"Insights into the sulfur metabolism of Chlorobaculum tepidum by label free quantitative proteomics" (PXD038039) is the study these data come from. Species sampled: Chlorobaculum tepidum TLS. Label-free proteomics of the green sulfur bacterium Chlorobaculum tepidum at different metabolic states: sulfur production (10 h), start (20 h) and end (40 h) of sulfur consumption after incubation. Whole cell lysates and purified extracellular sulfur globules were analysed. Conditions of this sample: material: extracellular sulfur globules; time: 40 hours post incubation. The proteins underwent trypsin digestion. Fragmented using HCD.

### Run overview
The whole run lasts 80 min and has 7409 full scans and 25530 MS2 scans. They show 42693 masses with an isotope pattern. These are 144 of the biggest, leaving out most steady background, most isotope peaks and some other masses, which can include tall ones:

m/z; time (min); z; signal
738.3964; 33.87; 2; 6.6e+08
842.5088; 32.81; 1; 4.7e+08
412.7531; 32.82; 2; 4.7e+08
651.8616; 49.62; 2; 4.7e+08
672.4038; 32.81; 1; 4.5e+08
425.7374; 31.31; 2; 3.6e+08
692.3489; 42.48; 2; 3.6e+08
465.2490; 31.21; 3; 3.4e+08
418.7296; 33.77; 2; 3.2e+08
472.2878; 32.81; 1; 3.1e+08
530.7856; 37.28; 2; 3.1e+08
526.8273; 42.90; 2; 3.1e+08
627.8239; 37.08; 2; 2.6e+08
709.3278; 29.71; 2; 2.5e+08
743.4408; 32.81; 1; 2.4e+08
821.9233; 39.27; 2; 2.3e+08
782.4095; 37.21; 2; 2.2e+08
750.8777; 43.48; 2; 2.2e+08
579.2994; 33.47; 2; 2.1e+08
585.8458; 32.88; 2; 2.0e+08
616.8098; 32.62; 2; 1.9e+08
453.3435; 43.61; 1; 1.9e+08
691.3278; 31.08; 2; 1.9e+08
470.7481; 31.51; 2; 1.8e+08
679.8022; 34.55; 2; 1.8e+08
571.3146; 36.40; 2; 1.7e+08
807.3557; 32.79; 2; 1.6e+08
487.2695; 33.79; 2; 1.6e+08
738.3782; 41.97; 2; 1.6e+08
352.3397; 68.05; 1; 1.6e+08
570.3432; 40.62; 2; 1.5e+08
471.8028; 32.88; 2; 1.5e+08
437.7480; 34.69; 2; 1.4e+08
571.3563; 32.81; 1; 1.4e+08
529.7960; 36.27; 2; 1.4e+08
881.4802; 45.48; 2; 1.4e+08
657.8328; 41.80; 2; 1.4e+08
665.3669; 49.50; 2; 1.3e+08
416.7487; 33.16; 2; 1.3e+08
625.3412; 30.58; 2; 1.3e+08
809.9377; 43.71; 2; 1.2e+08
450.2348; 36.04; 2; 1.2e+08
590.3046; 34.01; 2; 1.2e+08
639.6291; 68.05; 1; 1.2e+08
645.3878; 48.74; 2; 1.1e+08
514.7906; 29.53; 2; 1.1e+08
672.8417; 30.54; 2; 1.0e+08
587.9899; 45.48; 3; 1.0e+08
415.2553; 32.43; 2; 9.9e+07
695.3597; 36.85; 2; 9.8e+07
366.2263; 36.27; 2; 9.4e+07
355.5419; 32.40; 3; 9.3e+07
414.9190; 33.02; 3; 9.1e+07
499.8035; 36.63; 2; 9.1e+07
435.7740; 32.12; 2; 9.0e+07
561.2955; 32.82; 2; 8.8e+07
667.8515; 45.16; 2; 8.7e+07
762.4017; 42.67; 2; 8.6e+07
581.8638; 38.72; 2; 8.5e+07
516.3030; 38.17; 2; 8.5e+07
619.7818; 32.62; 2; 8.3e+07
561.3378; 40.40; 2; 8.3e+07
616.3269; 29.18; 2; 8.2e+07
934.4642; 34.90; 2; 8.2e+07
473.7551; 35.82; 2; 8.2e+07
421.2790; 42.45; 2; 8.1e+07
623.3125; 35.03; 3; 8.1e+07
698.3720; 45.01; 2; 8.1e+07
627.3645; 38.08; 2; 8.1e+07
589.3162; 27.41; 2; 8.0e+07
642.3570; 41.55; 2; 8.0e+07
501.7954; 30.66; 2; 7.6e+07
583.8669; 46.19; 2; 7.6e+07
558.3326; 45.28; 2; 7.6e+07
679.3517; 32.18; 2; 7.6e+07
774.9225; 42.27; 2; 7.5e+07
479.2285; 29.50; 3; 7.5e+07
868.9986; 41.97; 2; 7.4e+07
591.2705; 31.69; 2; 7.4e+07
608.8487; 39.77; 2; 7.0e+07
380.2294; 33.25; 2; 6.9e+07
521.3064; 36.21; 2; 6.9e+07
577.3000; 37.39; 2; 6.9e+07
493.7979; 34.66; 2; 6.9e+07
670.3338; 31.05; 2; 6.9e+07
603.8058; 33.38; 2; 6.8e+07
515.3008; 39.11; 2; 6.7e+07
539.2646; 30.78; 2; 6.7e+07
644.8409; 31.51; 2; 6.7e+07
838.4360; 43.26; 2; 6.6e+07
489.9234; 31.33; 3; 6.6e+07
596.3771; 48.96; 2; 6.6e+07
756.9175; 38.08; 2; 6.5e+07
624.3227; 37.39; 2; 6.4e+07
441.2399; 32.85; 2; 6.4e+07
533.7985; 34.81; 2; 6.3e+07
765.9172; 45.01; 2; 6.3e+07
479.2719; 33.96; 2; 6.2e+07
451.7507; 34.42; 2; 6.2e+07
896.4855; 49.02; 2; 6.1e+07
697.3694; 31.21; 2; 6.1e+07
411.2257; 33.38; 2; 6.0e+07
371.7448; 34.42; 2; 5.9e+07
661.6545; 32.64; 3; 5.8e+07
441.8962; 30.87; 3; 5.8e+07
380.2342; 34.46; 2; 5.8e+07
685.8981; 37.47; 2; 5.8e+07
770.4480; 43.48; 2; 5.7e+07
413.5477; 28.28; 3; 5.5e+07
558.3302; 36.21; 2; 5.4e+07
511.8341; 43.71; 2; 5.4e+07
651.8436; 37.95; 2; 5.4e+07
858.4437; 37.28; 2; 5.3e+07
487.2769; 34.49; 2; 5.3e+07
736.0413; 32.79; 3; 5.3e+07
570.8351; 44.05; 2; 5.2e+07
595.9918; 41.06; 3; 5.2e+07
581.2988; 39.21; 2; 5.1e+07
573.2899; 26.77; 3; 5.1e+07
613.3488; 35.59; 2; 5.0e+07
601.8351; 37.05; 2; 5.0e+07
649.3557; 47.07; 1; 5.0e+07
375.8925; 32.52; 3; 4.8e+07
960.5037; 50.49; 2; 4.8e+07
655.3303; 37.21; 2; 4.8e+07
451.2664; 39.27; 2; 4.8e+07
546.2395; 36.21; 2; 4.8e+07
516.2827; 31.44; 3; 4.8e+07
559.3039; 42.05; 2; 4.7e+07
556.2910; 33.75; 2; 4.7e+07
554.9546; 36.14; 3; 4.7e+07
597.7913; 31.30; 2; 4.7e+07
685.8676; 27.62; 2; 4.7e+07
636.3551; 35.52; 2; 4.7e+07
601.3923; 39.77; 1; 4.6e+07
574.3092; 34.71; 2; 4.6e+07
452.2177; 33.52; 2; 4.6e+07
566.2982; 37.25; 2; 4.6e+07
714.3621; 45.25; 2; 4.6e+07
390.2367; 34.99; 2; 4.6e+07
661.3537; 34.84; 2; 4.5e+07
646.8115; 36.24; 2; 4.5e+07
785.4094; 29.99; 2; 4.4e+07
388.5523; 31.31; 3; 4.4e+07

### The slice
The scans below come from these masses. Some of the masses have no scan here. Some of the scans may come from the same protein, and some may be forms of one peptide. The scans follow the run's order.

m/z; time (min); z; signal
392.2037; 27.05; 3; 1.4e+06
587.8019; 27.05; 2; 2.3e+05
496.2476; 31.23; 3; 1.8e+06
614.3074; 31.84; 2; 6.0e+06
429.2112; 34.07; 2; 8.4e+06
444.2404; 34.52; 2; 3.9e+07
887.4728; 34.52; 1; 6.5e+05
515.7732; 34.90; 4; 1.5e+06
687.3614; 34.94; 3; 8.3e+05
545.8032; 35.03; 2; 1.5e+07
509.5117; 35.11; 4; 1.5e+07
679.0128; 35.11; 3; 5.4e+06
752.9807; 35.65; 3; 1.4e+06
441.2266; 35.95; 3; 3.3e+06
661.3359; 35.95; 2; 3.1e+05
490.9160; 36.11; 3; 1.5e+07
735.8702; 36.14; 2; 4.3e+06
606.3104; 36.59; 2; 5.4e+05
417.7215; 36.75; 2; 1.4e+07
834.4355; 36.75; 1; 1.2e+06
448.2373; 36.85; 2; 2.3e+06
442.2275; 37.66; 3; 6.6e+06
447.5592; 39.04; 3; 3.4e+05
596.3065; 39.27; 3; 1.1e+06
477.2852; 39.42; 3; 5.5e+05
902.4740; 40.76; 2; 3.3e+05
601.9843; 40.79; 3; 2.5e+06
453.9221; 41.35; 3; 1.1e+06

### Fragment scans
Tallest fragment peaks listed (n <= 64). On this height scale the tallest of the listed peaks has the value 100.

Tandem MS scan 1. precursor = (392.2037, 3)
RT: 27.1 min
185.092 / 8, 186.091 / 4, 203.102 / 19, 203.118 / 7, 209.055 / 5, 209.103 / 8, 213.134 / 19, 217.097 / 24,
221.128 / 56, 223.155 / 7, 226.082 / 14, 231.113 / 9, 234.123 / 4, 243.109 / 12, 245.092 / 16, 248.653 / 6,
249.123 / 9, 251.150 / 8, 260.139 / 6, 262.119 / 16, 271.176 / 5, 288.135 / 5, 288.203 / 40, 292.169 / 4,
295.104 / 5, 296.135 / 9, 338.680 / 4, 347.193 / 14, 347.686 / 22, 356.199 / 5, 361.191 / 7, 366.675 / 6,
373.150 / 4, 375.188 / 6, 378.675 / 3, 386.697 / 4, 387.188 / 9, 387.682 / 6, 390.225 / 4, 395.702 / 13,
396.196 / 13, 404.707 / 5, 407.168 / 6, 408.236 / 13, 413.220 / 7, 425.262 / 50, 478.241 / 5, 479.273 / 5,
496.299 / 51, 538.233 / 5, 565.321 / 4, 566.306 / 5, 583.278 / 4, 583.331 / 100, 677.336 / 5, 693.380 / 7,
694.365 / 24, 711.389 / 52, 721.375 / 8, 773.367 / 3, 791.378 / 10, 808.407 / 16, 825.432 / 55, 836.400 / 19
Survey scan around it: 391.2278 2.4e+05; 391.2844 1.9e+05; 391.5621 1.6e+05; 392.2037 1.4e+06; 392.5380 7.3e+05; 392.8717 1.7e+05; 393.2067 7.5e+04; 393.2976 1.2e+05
Suggested sequence: TTFNQSAHIR
Confidence: secure
Identified fragments: 583.331 is y5 | 221.128 is int. TF-CO | 825.432 is y7 | 711.389 is y6 | 496.299 is y4 | 425.262 is y3 | 288.203 is y2 | 694.365 is y6-NH3 | 347.686 is y6-NH3 2+ | 203.102 is b2 | 213.134 is y3 2+ | 262.119 is int. FN | 808.407 is y7-NH3 | 347.193 is y6-H2O 2+ | 408.236 is y3-NH3 | 243.109 is int. NQ | 231.113 is int. TF-H2O | 296.135 is int. SAH | 249.123 is int. TF | 209.103 is int. AH | 185.092 is b2-H2O | 251.150 is int. HI | 413.220 is y7 2+ | 693.380 is y6-H2O | 223.155 is int. HI-CO | 248.653 is y4 2+ | 271.176 is y2-NH3 | 356.199 is y6 2+ | 479.273 is y4-NH3 | 566.306 is y5-NH3 | 478.241 is y8-NH3 2+ | 404.707 is y7-NH3 2+ | 234.123 is int. FN-CO | 565.321 is y5-H2O | 292.169 is y5 2+

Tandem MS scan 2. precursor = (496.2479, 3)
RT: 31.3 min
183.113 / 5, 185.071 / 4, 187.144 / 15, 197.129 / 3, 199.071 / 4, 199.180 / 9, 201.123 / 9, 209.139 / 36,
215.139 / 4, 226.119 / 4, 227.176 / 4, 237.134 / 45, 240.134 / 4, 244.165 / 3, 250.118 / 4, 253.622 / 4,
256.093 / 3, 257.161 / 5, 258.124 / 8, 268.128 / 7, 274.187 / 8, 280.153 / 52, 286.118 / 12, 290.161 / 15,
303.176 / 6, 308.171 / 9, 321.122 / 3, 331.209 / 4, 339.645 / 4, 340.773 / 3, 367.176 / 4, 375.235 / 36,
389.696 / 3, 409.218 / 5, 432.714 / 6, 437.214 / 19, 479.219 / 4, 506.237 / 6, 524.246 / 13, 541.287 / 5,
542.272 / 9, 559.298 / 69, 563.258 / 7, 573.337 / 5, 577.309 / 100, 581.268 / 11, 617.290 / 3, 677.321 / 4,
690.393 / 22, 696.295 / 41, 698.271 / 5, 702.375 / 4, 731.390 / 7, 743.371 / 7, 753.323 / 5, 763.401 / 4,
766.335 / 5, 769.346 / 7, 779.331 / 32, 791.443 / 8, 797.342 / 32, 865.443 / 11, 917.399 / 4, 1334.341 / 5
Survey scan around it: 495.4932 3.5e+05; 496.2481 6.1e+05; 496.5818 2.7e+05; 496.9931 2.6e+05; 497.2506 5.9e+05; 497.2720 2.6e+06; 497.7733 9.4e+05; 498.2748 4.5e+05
Suggested sequence: HVAESGDTIW(ox)TVR
Confidence: probable
Identified fragments: 577.309 is y4 | 559.298 is y4-H2O | 280.153 is y4-H2O 2+ | 237.134 is b2 | 696.295 is b7 | 209.139 is a2 | 375.235 is y3 | 797.342 is b8 | 779.331 is b8-H2O | 690.393 is y5 | 437.214 is b4 | 187.144 is int. TI-CO | 290.161 is b3-H2O | 524.246 is b5 | 581.268 is b6 | 201.123 is int. TV | 308.171 is b3 | 791.443 is y6 | 274.187 is y2 | 563.258 is b6-H2O | 769.346 is a8 | 506.237 is b5-H2O | 257.161 is y2-NH3 | 183.113 is int. TV-H2O | 409.218 is a4 | 339.645 is b7-H2O 2+ | 253.622 is b5-H2O 2+ | 215.139 is int. TI | 617.290 is y11-NH3 2+ | 197.129 is int. TI-H2O

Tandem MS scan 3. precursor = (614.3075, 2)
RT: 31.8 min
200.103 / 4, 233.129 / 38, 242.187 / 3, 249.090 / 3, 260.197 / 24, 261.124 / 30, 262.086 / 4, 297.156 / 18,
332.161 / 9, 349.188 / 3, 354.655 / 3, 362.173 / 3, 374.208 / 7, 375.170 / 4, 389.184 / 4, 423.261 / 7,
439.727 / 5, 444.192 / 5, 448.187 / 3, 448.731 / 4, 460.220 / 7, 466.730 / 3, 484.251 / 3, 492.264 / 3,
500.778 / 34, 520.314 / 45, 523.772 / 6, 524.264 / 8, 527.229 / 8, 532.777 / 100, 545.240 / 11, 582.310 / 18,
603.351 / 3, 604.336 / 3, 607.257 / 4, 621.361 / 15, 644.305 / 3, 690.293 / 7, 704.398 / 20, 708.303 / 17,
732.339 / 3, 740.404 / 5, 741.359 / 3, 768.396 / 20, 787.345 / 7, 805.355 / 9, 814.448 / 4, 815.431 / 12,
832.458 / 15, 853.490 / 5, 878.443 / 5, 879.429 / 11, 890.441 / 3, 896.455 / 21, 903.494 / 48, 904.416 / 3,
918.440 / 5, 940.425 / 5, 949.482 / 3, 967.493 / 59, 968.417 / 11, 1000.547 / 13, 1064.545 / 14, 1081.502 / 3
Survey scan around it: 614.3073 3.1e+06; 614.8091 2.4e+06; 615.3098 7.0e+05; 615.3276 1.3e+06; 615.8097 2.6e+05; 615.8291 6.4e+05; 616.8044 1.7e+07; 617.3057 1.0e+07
Suggested sequence: YPAQM(ox)TPYLK
Confidence: secure
Identified fragments: 532.777 is y9 2+ | 967.493 is y8 | 903.494 is y8-CH4SO | 520.314 is y4 | 233.129 is a2 | 500.778 is y9-CH4SO 2+ | 261.124 is b2 | 260.197 is y2 | 896.455 is y7 | 704.398 is y6-CH4SO | 768.396 is y6 | 582.310 is parent-CH4SO 2+ | 297.156 is int. PAQ | 708.303 is b6 | 621.361 is y5 | 832.458 is y7-CH4SO | 1064.545 is y9 | 1000.547 is y9-CH4SO | 879.429 is y7-NH3 | 545.240 is int. PAQM(ox)T | 968.417 is b8 | 332.161 is b3 | 805.355 is b7 | 524.264 is y9-NH3 2+ | 690.293 is b6-H2O | 787.345 is b7-H2O | 374.208 is int. PYL | 423.261 is y3 | 460.220 is b4 | 523.772 is y9-H2O 2+ | 940.425 is a8 | 439.727 is y7-H2O 2+ | 444.192 is int. PAQM(ox) | 878.443 is y7-H2O | 200.103 is int. AQ | 607.257 is b5 | 448.731 is y7 2+ | 603.351 is y5-H2O | 242.187 is y2-H2O | 484.251 is y8 2+ | 741.359 is b7-CH4SO | 644.305 is b6-CH4SO | 604.336 is y5-NH3 | 448.187 is int. AQM(ox)T | 362.173 is int. TPY | 904.416 is b8-CH4SO | 1081.502 is b9 | 949.482 is y8-H2O | 249.090 is int. M(ox)T

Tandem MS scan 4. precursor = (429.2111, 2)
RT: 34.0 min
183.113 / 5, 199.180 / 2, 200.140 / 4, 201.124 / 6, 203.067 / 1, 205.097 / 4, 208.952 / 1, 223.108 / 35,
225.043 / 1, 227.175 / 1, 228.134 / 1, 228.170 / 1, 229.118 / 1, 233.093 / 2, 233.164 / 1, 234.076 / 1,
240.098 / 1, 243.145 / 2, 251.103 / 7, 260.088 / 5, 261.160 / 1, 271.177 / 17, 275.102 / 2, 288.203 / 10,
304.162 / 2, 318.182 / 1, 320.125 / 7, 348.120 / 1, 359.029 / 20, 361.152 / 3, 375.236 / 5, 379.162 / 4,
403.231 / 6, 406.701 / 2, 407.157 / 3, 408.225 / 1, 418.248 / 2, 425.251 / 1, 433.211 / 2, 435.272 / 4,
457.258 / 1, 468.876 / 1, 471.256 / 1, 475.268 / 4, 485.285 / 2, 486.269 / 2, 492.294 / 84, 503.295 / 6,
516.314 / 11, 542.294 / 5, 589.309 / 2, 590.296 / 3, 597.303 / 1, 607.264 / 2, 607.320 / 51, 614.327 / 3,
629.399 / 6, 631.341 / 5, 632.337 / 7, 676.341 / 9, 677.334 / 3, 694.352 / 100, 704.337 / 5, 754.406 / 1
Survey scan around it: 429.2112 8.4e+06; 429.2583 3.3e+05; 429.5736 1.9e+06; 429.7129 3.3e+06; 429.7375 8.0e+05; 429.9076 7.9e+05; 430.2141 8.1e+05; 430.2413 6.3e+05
Suggested sequence: YSDGFLR
Confidence: secure
Identified fragments: 694.352 is y6 | 492.294 is y4 | 607.320 is y5 | 223.108 is a2 | 271.177 is y2-NH3 | 288.203 is y2 | 676.341 is y6-H2O | 320.125 is int. DGF | 251.103 is b2 | 260.088 is int. SDG | 435.272 is y3 | 475.268 is y4-NH3 | 205.097 is int. GF | 407.157 is int. SDGF | 590.296 is y5-NH3 | 304.162 is y5 2+ | 233.093 is b2-H2O | 418.248 is y3-NH3 | 433.211 is int. DGFL | 589.309 is y5-H2O | 203.067 is int. SD | 318.182 is int. GFL | 233.164 is int. FL-CO | 348.120 is b3-H2O | 261.160 is int. FL

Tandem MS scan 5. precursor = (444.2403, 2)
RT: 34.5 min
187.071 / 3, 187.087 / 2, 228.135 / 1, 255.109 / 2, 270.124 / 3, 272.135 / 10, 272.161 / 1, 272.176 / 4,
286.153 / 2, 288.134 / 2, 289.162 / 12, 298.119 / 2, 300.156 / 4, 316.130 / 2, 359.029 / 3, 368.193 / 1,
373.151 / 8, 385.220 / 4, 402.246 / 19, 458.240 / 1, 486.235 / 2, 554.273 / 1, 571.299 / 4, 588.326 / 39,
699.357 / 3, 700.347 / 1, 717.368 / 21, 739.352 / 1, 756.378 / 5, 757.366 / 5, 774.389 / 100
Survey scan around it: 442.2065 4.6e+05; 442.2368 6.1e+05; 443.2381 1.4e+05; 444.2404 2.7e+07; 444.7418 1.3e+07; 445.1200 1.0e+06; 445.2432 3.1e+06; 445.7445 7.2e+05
Suggested sequence: IGEWINR
Confidence: secure
Identified fragments: 774.389 is y6 | 588.326 is y4 | 717.368 is y5 | 402.246 is y3 | 289.162 is y2 | 272.135 is y2-NH3 | 373.151 is int. GEW | 756.378 is y6-H2O | 757.366 is y6-NH3 | 385.220 is y3-NH3 | 300.156 is b3 | 571.299 is y4-NH3 | 699.357 is y5-H2O | 187.071 is int. GE | 316.130 is int. EW | 298.119 is int. EW-H2O | 286.153 is y4-NH3 2+ | 486.235 is b4 | 288.134 is int. EW-CO | 272.161 is a3 | 700.347 is y5-NH3 | 458.240 is a4 | 228.135 is int. IN

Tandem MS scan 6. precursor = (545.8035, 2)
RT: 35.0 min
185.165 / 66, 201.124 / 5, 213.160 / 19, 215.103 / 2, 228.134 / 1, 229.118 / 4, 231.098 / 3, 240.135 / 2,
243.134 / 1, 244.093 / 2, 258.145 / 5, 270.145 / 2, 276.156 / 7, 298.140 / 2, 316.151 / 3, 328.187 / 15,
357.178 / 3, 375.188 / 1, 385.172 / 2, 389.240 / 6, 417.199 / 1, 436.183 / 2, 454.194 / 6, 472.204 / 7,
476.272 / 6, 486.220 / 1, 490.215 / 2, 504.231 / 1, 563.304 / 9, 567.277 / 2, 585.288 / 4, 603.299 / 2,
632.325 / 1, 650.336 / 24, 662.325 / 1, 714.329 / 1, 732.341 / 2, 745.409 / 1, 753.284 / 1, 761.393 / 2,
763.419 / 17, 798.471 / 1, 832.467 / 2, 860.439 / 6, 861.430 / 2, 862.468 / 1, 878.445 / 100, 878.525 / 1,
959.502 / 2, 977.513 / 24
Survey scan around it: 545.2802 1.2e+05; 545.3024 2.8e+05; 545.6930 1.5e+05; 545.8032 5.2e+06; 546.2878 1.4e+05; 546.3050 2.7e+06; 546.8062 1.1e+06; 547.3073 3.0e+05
Suggested sequence: IVDLSSSIEK
Confidence: secure
Identified fragments: 878.445 is y8 | 185.165 is a2 | 977.513 is y9 | 650.336 is y6 | 213.160 is b2 | 763.419 is y7 | 328.187 is b3 | 563.304 is y5 | 276.156 is y2 | 476.272 is y4 | 389.240 is y3 | 860.439 is y8-H2O | 258.145 is y2-H2O | 201.124 is int. LS | 229.118 is int. DL | 316.151 is int. DLS | 298.140 is int. DLS-H2O | 959.502 is y9-H2O | 215.103 is int. VD | 243.134 is int. IE | 632.325 is y6-H2O | 745.409 is y7-H2O | 375.188 is int. LSSS | 417.199 is int. SSIE

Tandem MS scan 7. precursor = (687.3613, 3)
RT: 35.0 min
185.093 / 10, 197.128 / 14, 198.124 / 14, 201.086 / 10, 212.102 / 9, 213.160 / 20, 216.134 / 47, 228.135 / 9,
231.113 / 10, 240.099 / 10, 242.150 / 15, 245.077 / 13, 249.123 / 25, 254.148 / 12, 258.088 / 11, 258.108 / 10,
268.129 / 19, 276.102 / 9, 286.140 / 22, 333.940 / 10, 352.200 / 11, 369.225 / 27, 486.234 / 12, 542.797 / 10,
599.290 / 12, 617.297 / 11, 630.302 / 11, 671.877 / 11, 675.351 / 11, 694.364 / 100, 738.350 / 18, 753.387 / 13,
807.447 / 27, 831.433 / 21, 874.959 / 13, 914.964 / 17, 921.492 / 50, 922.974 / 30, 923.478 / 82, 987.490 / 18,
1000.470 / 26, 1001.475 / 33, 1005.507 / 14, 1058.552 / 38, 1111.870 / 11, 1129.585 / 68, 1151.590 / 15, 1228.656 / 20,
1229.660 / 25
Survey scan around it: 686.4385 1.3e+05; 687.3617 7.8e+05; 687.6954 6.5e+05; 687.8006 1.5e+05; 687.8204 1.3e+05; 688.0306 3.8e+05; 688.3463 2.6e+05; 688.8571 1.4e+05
Suggested sequence: SKPSTMSLVAHNLPNNPPR
Confidence: probable
Identified fragments: 694.364 is y6 | 1129.585 is y10 | 921.492 is y8 | 216.134 is b2 | 1058.552 is y9 | 922.974 is y17 2+ | 369.225 is y3 | 807.447 is y7 | 1229.660 is y11 M+1 | 286.140 is int. PST | 213.160 is int. LV | 1228.656 is y11 | 268.129 is int. PST-H2O | 198.124 is b2-H2O | 675.351 is b13-NH3 2+ | 617.297 is int. PSTMSL | 352.200 is y3-NH3 | 185.093 is int. PS | 228.135 is int. NL | 212.102 is int. PN

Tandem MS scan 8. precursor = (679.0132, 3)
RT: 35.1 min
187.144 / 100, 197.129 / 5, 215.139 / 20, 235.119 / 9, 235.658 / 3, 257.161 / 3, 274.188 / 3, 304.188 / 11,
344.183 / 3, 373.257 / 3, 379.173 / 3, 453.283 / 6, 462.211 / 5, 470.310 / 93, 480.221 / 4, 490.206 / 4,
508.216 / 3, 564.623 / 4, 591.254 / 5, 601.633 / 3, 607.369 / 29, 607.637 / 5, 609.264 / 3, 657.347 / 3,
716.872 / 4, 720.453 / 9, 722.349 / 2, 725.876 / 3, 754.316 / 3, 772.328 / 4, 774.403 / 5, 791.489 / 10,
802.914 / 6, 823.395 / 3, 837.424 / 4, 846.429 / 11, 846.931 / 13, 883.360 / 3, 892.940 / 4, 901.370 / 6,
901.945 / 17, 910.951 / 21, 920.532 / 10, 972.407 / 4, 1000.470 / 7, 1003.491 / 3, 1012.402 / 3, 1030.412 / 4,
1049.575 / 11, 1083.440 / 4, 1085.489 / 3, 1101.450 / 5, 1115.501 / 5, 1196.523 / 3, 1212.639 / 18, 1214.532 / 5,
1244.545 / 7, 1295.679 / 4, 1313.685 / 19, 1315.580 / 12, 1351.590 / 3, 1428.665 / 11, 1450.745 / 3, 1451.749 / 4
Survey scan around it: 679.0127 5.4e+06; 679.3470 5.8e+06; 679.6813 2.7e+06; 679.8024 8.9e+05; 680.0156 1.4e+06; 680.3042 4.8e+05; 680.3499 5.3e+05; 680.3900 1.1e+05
Suggested sequence: TIESGPHTYEEALHPVVR
Confidence: secure
Identified fragments: 187.144 is a2 | 470.310 is y4 | 607.369 is y5 | 910.951 is y16 2+ | 215.139 is b2 | 1313.685 is y11 | 1212.639 is y10 | 901.945 is y16-H2O 2+ | 846.931 is y15 2+ M+1 | 1315.580 is b12 | 1049.575 is y9 | 846.429 is y15 2+ | 304.188 is y5 2+ | 1428.665 is b13 | 791.489 is y7 | 920.532 is y8 | 235.119 is int. PH | 720.453 is y6 | 1244.545 is b11 | 453.283 is y4-NH3 | 802.914 is y14 2+ | 774.403 is y13 2+ | 197.129 is b2-H2O | 607.637 is y16 3+ | 1115.501 is b10 | 716.872 is y12-H2O 2+ | 837.424 is y15-H2O 2+ | 564.623 is y15 3+ | 1451.749 is y12 M+1 | 1295.679 is y11-H2O | 725.876 is y12 2+ | 1450.745 is y12 | 274.188 is y2 | 823.395 is b8 | 235.658 is y4 2+ | 257.161 is y2-NH3 | 379.173 is int. SGPH | 657.347 is y11 2+ | 344.183 is b3 | 373.257 is y3 | 722.349 is b7

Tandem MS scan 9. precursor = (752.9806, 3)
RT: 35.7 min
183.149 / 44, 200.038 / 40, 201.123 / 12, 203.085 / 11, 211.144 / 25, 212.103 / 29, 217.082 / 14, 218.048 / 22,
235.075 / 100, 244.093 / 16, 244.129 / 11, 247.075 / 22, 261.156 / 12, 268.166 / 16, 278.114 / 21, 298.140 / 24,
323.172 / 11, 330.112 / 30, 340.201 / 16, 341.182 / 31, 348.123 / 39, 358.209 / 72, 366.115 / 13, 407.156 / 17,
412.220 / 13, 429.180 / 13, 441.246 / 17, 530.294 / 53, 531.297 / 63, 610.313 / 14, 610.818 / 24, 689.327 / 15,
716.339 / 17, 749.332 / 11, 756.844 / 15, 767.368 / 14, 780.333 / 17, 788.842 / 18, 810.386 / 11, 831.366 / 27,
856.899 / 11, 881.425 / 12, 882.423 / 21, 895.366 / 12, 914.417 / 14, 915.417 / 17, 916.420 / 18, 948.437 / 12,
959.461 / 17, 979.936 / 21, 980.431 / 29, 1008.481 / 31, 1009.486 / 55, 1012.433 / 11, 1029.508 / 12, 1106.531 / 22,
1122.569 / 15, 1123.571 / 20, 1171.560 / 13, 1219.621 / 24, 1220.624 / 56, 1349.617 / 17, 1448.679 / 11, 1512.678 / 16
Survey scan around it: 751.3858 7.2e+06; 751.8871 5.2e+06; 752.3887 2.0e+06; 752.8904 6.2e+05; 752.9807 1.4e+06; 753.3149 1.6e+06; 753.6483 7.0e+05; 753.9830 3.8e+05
Suggested sequence: SM(ox)MDTVYNEFKDM(diox)QMPNK
Confidence: outside chance
Alternative assignments: SM(ox)MDTVYNEFKDMQM(diox)PNK [outside chance]
Too few site-determining ions to place the modification firmly.
Identified fragments, assuming the first: 235.075 is b2 | 358.209 is y3 | 341.182 is y3-NH3 | 788.842 is y12 2+ | 780.333 is y6 | 340.201 is y3-H2O | 366.115 is b3 | 261.156 is y2 | 895.366 is y7 | 244.129 is y2-NH3

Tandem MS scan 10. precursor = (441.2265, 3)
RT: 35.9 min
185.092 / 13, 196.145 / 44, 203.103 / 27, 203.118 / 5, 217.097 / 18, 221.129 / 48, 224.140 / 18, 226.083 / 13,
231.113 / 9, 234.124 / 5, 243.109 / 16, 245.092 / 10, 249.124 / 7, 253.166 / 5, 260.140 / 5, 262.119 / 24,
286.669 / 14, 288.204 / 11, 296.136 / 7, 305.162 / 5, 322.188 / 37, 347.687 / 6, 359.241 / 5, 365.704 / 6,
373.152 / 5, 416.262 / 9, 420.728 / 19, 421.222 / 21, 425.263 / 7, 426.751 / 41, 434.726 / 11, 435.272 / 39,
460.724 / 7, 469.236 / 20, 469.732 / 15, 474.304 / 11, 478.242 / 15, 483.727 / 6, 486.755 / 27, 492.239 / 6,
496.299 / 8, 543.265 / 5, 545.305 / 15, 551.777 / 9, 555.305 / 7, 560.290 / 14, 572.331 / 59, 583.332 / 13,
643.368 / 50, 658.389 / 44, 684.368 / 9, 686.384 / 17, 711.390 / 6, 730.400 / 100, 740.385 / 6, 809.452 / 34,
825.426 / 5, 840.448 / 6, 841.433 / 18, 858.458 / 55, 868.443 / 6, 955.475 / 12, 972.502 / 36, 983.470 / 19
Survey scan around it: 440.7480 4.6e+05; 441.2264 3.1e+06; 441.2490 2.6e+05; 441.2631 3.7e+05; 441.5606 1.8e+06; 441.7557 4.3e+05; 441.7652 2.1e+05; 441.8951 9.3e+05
Compared with scan 1, the neutral mass is about 147.07 Da heavier. Shared peaks include that scan's b2. Shifted by that mass, divided by the ion's charge: scan 1's y2 to 435.272 (y3 here), y3 to 572.331 (y4 here), y3 2+ to 286.669 (y4 2+ here), y4 to 643.368 (y5 here), y5 to 730.400 (y6 here).
Suggested sequence: TTFNQSAHIRF
Confidence: secure
Identified fragments: 730.400 is y6 | 572.331 is y4 | 858.458 is y7 | 643.368 is y5 | 221.129 is int. TF-CO | 435.272 is y3 | 322.188 is y2 | 972.502 is y8 | 203.103 is b2 | 486.755 is y8 2+ | 262.119 is int. FN | 421.222 is y7-NH3 2+ | 420.728 is y7-H2O 2+ | 841.433 is y7-NH3 | 243.109 is int. NQ | 478.242 is y8-NH3 2+ | 560.290 is y9 2+ | 286.669 is y4 2+ | 185.092 is b2-H2O | 955.475 is y8-NH3 | 231.113 is int. TF-H2O | 551.777 is y9-NH3 2+ | 249.124 is int. TF | 555.305 is y4-NH3 | 296.136 is int. SAH | 840.448 is y7-H2O | 365.704 is y6 2+ | 305.162 is y2-NH3 | 234.124 is int. FN-CO

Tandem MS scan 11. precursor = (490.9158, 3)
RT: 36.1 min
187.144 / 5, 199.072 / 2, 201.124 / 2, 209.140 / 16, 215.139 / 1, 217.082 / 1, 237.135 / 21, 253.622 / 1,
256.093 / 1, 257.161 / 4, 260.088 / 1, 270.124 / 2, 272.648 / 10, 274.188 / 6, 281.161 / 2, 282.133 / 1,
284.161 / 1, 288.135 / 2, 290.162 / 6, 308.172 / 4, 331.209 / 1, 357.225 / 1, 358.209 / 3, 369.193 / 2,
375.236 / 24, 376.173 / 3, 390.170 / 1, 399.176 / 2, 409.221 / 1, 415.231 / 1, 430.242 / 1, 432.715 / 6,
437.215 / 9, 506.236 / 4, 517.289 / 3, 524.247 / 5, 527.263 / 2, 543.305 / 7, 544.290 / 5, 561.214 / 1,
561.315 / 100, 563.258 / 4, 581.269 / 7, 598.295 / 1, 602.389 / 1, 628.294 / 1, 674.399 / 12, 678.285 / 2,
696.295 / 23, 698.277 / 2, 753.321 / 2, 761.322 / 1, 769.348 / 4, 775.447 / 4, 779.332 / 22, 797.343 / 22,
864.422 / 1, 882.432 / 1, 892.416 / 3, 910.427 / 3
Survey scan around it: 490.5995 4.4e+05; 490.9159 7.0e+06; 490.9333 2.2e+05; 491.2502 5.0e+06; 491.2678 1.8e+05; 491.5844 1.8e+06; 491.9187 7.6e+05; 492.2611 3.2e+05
Against scan 2, this peptide measures about 16.00 Da lighter. Shared peaks include scan 2's b3, b4, b5, b6, b7, b8, y2 and y3. Shifted by that mass: that scan's y4 to 561.315, y5 to 674.399, y6 to 775.447.
Suggested sequence: HVAESGDTIWTVR
Confidence: secure
Identified fragments: 561.315 is y4 | 375.236 is y3 | 696.295 is b7 | 797.343 is b8 | 779.332 is b8-H2O | 237.135 is b2 | 209.140 is a2 | 674.399 is y5 | 272.648 is y4-NH3 2+ | 437.215 is b4 | 581.269 is b6 | 543.305 is y4-H2O | 290.162 is b3-H2O | 274.188 is y2 | 544.290 is y4-NH3 | 187.144 is int. TI-CO | 524.247 is b5 | 308.172 is b3 | 775.447 is y6 | 769.348 is a8 | 257.161 is y2-NH3 | 563.258 is b6-H2O | 506.236 is b5-H2O | 892.416 is b9-H2O | 910.427 is b9 | 358.209 is y3-NH3 | 270.124 is int. WT-H2O | 678.285 is b7-H2O | 199.072 is int. ES-H2O | 201.124 is int. TV | 288.135 is int. WT | 281.161 is y4 2+ | 399.176 is b8 2+ | 260.088 is int. SGD | 390.170 is b8-H2O 2+ | 253.622 is b5-H2O 2+ | 282.133 is b6-H2O 2+ | 409.221 is a4 | 357.225 is y3-H2O | 882.432 is a9 | 217.082 is int. ES | 215.139 is int. TI

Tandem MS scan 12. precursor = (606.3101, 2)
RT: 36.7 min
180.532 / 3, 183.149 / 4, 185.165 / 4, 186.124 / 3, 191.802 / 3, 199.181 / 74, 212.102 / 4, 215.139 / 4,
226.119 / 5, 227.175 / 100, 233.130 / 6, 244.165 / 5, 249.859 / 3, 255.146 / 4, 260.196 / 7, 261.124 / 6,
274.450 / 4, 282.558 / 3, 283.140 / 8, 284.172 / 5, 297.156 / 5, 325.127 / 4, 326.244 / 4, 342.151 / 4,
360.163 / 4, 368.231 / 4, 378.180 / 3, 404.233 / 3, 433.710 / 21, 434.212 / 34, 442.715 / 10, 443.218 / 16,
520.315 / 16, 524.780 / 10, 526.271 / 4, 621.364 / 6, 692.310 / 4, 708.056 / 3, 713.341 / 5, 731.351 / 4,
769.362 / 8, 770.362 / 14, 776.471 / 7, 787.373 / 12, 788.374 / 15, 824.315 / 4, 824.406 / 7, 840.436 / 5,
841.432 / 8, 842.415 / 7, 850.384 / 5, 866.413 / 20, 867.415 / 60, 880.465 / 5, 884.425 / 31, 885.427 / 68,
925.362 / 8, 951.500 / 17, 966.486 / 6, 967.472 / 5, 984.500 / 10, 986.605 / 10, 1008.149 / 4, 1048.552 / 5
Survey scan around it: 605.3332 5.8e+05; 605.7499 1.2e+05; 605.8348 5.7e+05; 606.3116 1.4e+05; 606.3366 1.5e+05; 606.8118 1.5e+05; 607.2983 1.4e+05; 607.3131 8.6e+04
Relative to scan 3, the neutral mass is about 15.99 Da lighter. The peaks in common include scan 3's b2, y2, y4 and y5. Shifted by that mass, divided by the ion's charge: that scan's b6 to 692.310, y7 to 880.465, y8 to 951.500, y9 to 1048.552, y9 2+ to 524.780.
Suggested sequence: YPAQMTPYLK
Confidence: probable
Identified fragments: 951.500 is y8 | 520.315 is y4 | 524.780 is y9 2+ | 260.196 is y2 | 233.130 is a2 | 261.124 is b2 | 621.364 is y5 | 1048.552 is y9 | 880.465 is y7 | 692.310 is b6

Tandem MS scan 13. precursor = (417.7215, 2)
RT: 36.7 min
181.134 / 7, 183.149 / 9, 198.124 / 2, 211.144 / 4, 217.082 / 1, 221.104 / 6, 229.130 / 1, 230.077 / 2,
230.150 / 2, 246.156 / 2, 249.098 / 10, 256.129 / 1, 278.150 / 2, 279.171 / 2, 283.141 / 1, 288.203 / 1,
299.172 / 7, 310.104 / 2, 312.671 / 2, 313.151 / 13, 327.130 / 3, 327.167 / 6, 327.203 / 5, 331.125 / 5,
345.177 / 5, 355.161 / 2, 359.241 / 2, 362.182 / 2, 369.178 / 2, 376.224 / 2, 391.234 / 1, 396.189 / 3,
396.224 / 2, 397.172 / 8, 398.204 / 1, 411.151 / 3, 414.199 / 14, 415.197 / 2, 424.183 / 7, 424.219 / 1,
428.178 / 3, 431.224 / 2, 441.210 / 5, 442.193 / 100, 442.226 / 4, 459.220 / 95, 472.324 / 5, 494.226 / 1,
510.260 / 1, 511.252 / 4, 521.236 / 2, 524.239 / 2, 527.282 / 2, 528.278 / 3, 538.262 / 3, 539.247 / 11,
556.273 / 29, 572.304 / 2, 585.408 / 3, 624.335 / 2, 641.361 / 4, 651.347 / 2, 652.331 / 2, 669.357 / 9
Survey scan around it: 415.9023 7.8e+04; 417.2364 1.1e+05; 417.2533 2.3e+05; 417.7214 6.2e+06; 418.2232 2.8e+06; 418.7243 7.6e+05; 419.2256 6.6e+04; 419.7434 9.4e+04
Suggested sequence: KTDNPLF
Confidence: secure
Identified fragments: 442.193 is b4-NH3 | 459.220 is b4 | 556.273 is b5 | 539.247 is b5-NH3 | 669.357 is b6 | 183.149 is int. PL-CO | 327.167 is b3-H2O | 331.125 is int. TDN | 345.177 is b3 | 441.210 is b4-H2O | 641.361 is a6 | 211.144 is int. PL | 428.178 is int. TDNP | 538.262 is b5-H2O | 528.278 is a5 | 327.130 is int. DNP | 230.150 is b2 | 279.171 is y2 | 230.077 is int. DN | 652.331 is b6-NH3 | 431.224 is a4 | 651.347 is b6-H2O | 376.224 is y3 | 217.082 is int. TD

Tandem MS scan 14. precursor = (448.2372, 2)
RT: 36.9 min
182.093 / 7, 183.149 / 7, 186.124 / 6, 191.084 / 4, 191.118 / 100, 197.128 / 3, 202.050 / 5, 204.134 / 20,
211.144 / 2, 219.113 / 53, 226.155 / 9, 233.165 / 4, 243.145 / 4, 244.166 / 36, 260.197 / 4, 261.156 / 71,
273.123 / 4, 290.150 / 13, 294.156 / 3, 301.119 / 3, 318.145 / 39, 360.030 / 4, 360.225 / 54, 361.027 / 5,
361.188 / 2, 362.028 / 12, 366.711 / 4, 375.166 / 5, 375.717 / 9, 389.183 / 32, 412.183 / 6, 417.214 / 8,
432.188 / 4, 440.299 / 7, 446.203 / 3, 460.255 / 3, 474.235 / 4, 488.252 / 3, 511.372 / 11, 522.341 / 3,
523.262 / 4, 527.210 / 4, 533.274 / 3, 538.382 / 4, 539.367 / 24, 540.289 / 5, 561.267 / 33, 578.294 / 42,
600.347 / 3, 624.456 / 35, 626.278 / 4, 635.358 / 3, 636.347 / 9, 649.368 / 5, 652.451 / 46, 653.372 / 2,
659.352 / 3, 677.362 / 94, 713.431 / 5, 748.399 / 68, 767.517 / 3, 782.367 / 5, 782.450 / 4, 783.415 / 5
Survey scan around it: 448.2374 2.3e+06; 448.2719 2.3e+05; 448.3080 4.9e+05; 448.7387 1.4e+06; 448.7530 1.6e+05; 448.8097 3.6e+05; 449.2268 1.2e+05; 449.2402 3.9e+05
Suggested sequence: FAVW(diox)VGGK
Confidence: probable
Identified fragments: 191.118 is a2 | 677.362 is y6 | 261.156 is y3 | 748.399 is y7 | 360.225 is y4 | 219.113 is b2 | 578.294 is y5 | 318.145 is int. VW(diox) | 561.267 is y5-NH3 | 389.183 is int. AVW(diox) | 204.134 is y2 | 290.150 is int. VW(diox)-CO | 417.214 is int. VW(diox)V | 186.124 is y2-H2O | 375.166 is int. W(diox)VG | 432.188 is int. W(diox)VGG | 243.145 is y3-H2O | 474.235 is int. VW(diox)VG | 488.252 is int. AVW(diox)V

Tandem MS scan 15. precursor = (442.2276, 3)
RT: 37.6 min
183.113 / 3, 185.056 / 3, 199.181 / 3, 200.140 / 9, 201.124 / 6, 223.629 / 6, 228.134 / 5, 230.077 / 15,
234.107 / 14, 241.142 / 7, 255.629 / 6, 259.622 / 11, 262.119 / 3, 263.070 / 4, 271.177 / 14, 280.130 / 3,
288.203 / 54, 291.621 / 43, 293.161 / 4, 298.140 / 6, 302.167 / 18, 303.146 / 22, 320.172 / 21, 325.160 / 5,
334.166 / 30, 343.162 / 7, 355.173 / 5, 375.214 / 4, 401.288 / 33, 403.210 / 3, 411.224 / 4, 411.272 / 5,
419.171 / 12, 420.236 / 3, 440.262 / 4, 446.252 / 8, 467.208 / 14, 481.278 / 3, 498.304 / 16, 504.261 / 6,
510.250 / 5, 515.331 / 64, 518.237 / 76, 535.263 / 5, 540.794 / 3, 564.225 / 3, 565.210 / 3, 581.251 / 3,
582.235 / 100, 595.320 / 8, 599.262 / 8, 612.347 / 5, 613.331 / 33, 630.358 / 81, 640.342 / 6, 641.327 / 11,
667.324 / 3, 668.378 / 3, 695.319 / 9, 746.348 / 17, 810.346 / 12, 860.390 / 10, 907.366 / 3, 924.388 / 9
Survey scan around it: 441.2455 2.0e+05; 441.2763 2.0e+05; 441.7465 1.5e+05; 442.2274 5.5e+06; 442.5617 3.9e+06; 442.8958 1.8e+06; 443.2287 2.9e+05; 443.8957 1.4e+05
Suggested sequence: YRM(ox)DIDNLLR
Confidence: secure
Identified fragments: 582.235 is b4 | 630.358 is y5 | 518.237 is b4-CH4SO | 515.331 is y4 | 288.203 is y2 | 291.621 is b4 2+ | 401.288 is y3 | 613.331 is y5-NH3 | 303.146 is b2-NH3 | 320.172 is b2 | 746.348 is b6-CH4SO | 498.304 is y4-NH3 | 230.077 is int. DN | 234.107 is b3 2+ | 467.208 is b3 | 271.177 is y2-NH3 | 810.346 is b6 | 419.171 is int. RM(ox)D | 860.390 is b7-CH4SO | 200.140 is int. NL-CO | 695.319 is b5 | 924.388 is b7 | 343.162 is int. IDN | 228.134 is int. NL | 612.347 is y5-H2O | 263.070 is int. M(ox)D | 403.210 is b3-CH4SO | 565.210 is b4-NH3 | 907.366 is b7-NH3 | 564.225 is b4-H2O | 667.324 is a5

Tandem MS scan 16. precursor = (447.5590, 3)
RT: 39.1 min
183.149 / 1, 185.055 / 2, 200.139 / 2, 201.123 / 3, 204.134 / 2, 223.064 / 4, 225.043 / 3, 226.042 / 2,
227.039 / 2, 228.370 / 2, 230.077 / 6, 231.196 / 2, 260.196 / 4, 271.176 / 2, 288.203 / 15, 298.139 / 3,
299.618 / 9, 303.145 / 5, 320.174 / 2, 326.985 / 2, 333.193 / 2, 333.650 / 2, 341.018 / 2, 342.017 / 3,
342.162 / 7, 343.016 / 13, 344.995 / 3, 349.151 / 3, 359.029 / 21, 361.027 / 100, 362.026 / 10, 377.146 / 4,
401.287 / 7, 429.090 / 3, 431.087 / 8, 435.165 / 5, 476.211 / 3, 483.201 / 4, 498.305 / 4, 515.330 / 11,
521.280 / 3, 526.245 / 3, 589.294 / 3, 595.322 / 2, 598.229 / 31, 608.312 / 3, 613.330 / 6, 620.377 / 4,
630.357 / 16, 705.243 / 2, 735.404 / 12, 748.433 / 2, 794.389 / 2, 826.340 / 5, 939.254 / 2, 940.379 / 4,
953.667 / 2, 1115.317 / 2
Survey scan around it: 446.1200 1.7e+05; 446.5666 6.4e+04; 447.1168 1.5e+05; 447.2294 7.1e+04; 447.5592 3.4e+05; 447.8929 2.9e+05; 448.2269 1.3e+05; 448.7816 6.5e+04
Relative to scan 15, the neutral mass is about 15.99 Da heavier. The peaks in common include that scan's b2, y2, y3, y4 and y5. Moved by the same mass, divided by the ion's charge: that scan's b3 to 483.201, b4 to 598.229, b4 2+ to 299.618, b6 to 826.340, b7 to 940.379.
Suggested sequence: YRM(diox)DIDNLLR
Confidence: probable
Identified fragments: 598.229 is b4 | 630.357 is y5 | 288.203 is y2 | 515.330 is y4 | 299.618 is b4 2+ | 401.287 is y3 | 613.330 is y5-NH3 | 303.145 is b2-NH3 | 826.340 is b6 | 435.165 is int. RM(diox)D | 483.201 is b3 | 498.305 is y4-NH3 | 940.379 is b7 | 320.174 is b2 | 271.176 is y2-NH3

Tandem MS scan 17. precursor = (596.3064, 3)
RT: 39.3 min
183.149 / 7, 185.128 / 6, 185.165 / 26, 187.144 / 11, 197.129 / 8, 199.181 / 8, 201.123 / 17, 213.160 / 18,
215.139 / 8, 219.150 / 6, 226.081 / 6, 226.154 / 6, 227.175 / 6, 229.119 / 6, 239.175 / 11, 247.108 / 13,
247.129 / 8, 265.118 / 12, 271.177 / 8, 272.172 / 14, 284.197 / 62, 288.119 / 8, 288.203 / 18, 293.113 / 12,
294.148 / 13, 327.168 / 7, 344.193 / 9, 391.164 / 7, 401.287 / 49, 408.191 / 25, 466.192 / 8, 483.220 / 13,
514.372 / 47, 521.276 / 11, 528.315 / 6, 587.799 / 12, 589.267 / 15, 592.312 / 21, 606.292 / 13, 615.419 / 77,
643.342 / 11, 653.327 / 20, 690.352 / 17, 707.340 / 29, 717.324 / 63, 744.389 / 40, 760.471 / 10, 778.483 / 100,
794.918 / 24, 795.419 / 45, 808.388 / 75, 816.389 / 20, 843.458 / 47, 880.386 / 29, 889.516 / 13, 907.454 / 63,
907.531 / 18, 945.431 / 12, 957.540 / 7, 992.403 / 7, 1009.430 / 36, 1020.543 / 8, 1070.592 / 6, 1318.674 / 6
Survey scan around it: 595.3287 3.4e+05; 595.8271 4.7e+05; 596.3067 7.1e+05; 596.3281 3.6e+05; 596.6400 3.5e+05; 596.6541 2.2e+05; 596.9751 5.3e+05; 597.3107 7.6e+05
Suggested sequence: KPM(ox)TDQYEYTIILR
Confidence: secure
Identified fragments: 778.483 is y6 | 615.419 is y5 | 717.324 is b6 | 401.287 is y3 | 514.372 is y4 | 1009.430 is b8 | 880.386 is b7 | 816.389 is b7-CH4SO | 653.327 is b6-CH4SO | 288.203 is y2 | 907.531 is y7 | 589.267 is b5 | 889.516 is y7-H2O | 945.431 is b8-CH4SO | 760.471 is y6-H2O | 271.177 is y2-NH3 | 992.403 is b8-NH3 | 226.154 is b2 | 1070.592 is y8

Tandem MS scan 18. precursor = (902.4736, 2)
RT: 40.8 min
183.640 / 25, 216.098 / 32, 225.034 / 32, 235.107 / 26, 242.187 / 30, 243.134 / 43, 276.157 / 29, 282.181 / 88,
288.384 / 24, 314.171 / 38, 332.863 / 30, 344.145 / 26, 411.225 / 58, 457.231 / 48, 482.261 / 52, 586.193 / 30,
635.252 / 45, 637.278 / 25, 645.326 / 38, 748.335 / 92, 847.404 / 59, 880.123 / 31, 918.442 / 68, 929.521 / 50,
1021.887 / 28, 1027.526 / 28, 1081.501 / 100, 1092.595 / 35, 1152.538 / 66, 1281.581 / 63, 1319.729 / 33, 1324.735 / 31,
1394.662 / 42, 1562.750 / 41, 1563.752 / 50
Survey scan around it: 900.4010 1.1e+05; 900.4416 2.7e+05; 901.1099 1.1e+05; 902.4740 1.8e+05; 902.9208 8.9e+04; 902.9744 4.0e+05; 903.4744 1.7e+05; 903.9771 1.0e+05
Suggested sequence: LKPAIEAYAVLDDEEK
Confidence: secure
Identified fragments: 1081.501 is y9 | 748.335 is y6 | 282.181 is int. PAI | 918.442 is y8 | 1152.538 is y10 | 1281.581 is y11 | 847.404 is y7 | 411.225 is int. PAIE | 482.261 is int. PAIEA | 1563.752 is y14 M+1 | 635.252 is y5 | 243.134 is int. IE | 1394.662 is y12 | 1562.750 is y14 | 314.171 is int. AIE | 645.326 is int. PAIEAY | 242.187 is b2 | 276.157 is y2 | 235.107 is int. AY | 344.145 is int. LDD

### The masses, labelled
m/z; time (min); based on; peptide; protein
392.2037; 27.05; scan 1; TTFNQSAHIR; dsrB-1
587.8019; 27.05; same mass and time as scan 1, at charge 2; TTFNQSAHIR; dsrB-1
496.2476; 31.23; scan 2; HVAESGDTIW(ox)TVR; dsrB-1
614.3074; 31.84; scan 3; YPAQM(ox)TPYLK; PAS domain-containing protein (Q8KAT4)
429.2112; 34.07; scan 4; YSDGFLR; dsrB-1
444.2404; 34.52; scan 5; IGEWINR; dsrB-1
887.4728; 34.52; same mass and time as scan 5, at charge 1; IGEWINR; dsrB-1
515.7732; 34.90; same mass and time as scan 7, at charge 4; SKPSTMSLVAHNLPNNPPR; dsrB-1
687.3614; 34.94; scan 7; SKPSTMSLVAHNLPNNPPR; dsrB-1
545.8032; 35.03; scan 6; IVDLSSSIEK; PAS domain-containing protein (Q8KAT4)
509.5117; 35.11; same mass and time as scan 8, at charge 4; TIESGPHTYEEALHPVVR; dsrB-1
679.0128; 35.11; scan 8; TIESGPHTYEEALHPVVR; dsrB-1
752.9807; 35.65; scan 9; SM(ox)MDTVYNEFKDM(diox)QMPNK (only a guess); dsrB-1, if the peptide is right
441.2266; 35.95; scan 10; TTFNQSAHIRF; dsrB-1
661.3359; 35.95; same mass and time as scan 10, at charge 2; TTFNQSAHIRF; dsrB-1
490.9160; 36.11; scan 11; HVAESGDTIWTVR; dsrB-1
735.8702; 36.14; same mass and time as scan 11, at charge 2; HVAESGDTIWTVR; dsrB-1
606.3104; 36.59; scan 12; YPAQMTPYLK; PAS domain-containing protein (Q8KAT4)
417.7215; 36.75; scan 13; KTDNPLF; PAS domain-containing protein (Q8KAT4)
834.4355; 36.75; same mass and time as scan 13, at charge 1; KTDNPLF; PAS domain-containing protein (Q8KAT4)
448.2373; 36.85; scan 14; FAVW(diox)VGGK; dsrB-1
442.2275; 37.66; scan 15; YRM(ox)DIDNLLR; PAS domain-containing protein (Q8KAT4)
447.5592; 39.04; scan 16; YRM(diox)DIDNLLR; PAS domain-containing protein (Q8KAT4)
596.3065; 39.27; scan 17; KPM(ox)TDQYEYTIILR; PAS domain-containing protein (Q8KAT4)
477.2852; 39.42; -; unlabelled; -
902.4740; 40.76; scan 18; LKPAIEAYAVLDDEEK; PAS domain-containing protein (Q8KAT4)
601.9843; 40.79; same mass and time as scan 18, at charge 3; LKPAIEAYAVLDDEEK; PAS domain-containing protein (Q8KAT4)
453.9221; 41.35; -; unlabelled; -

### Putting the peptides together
- Scans 1, 2, 4, 5, 7, 8, 10, 11 and 14: 8 peptides of Sulfite reductase, dissimilatory-type, beta subunit (dsrB-1, Q8KE39). These scans cover residues 10-27, 46-58, 80-86, 260-267, 273-291, 316-322 and 349-359 of its 359 residues. Scan 9 may belong here too.
- Scans 3, 6, 12, 13, 15, 16, 17 and 18: 6 peptides of PAS domain-containing protein (CT2071, Q8KAT4). These scans cover residues 37-46, 91-100, 113-138 and 203-223 of its 223 residues.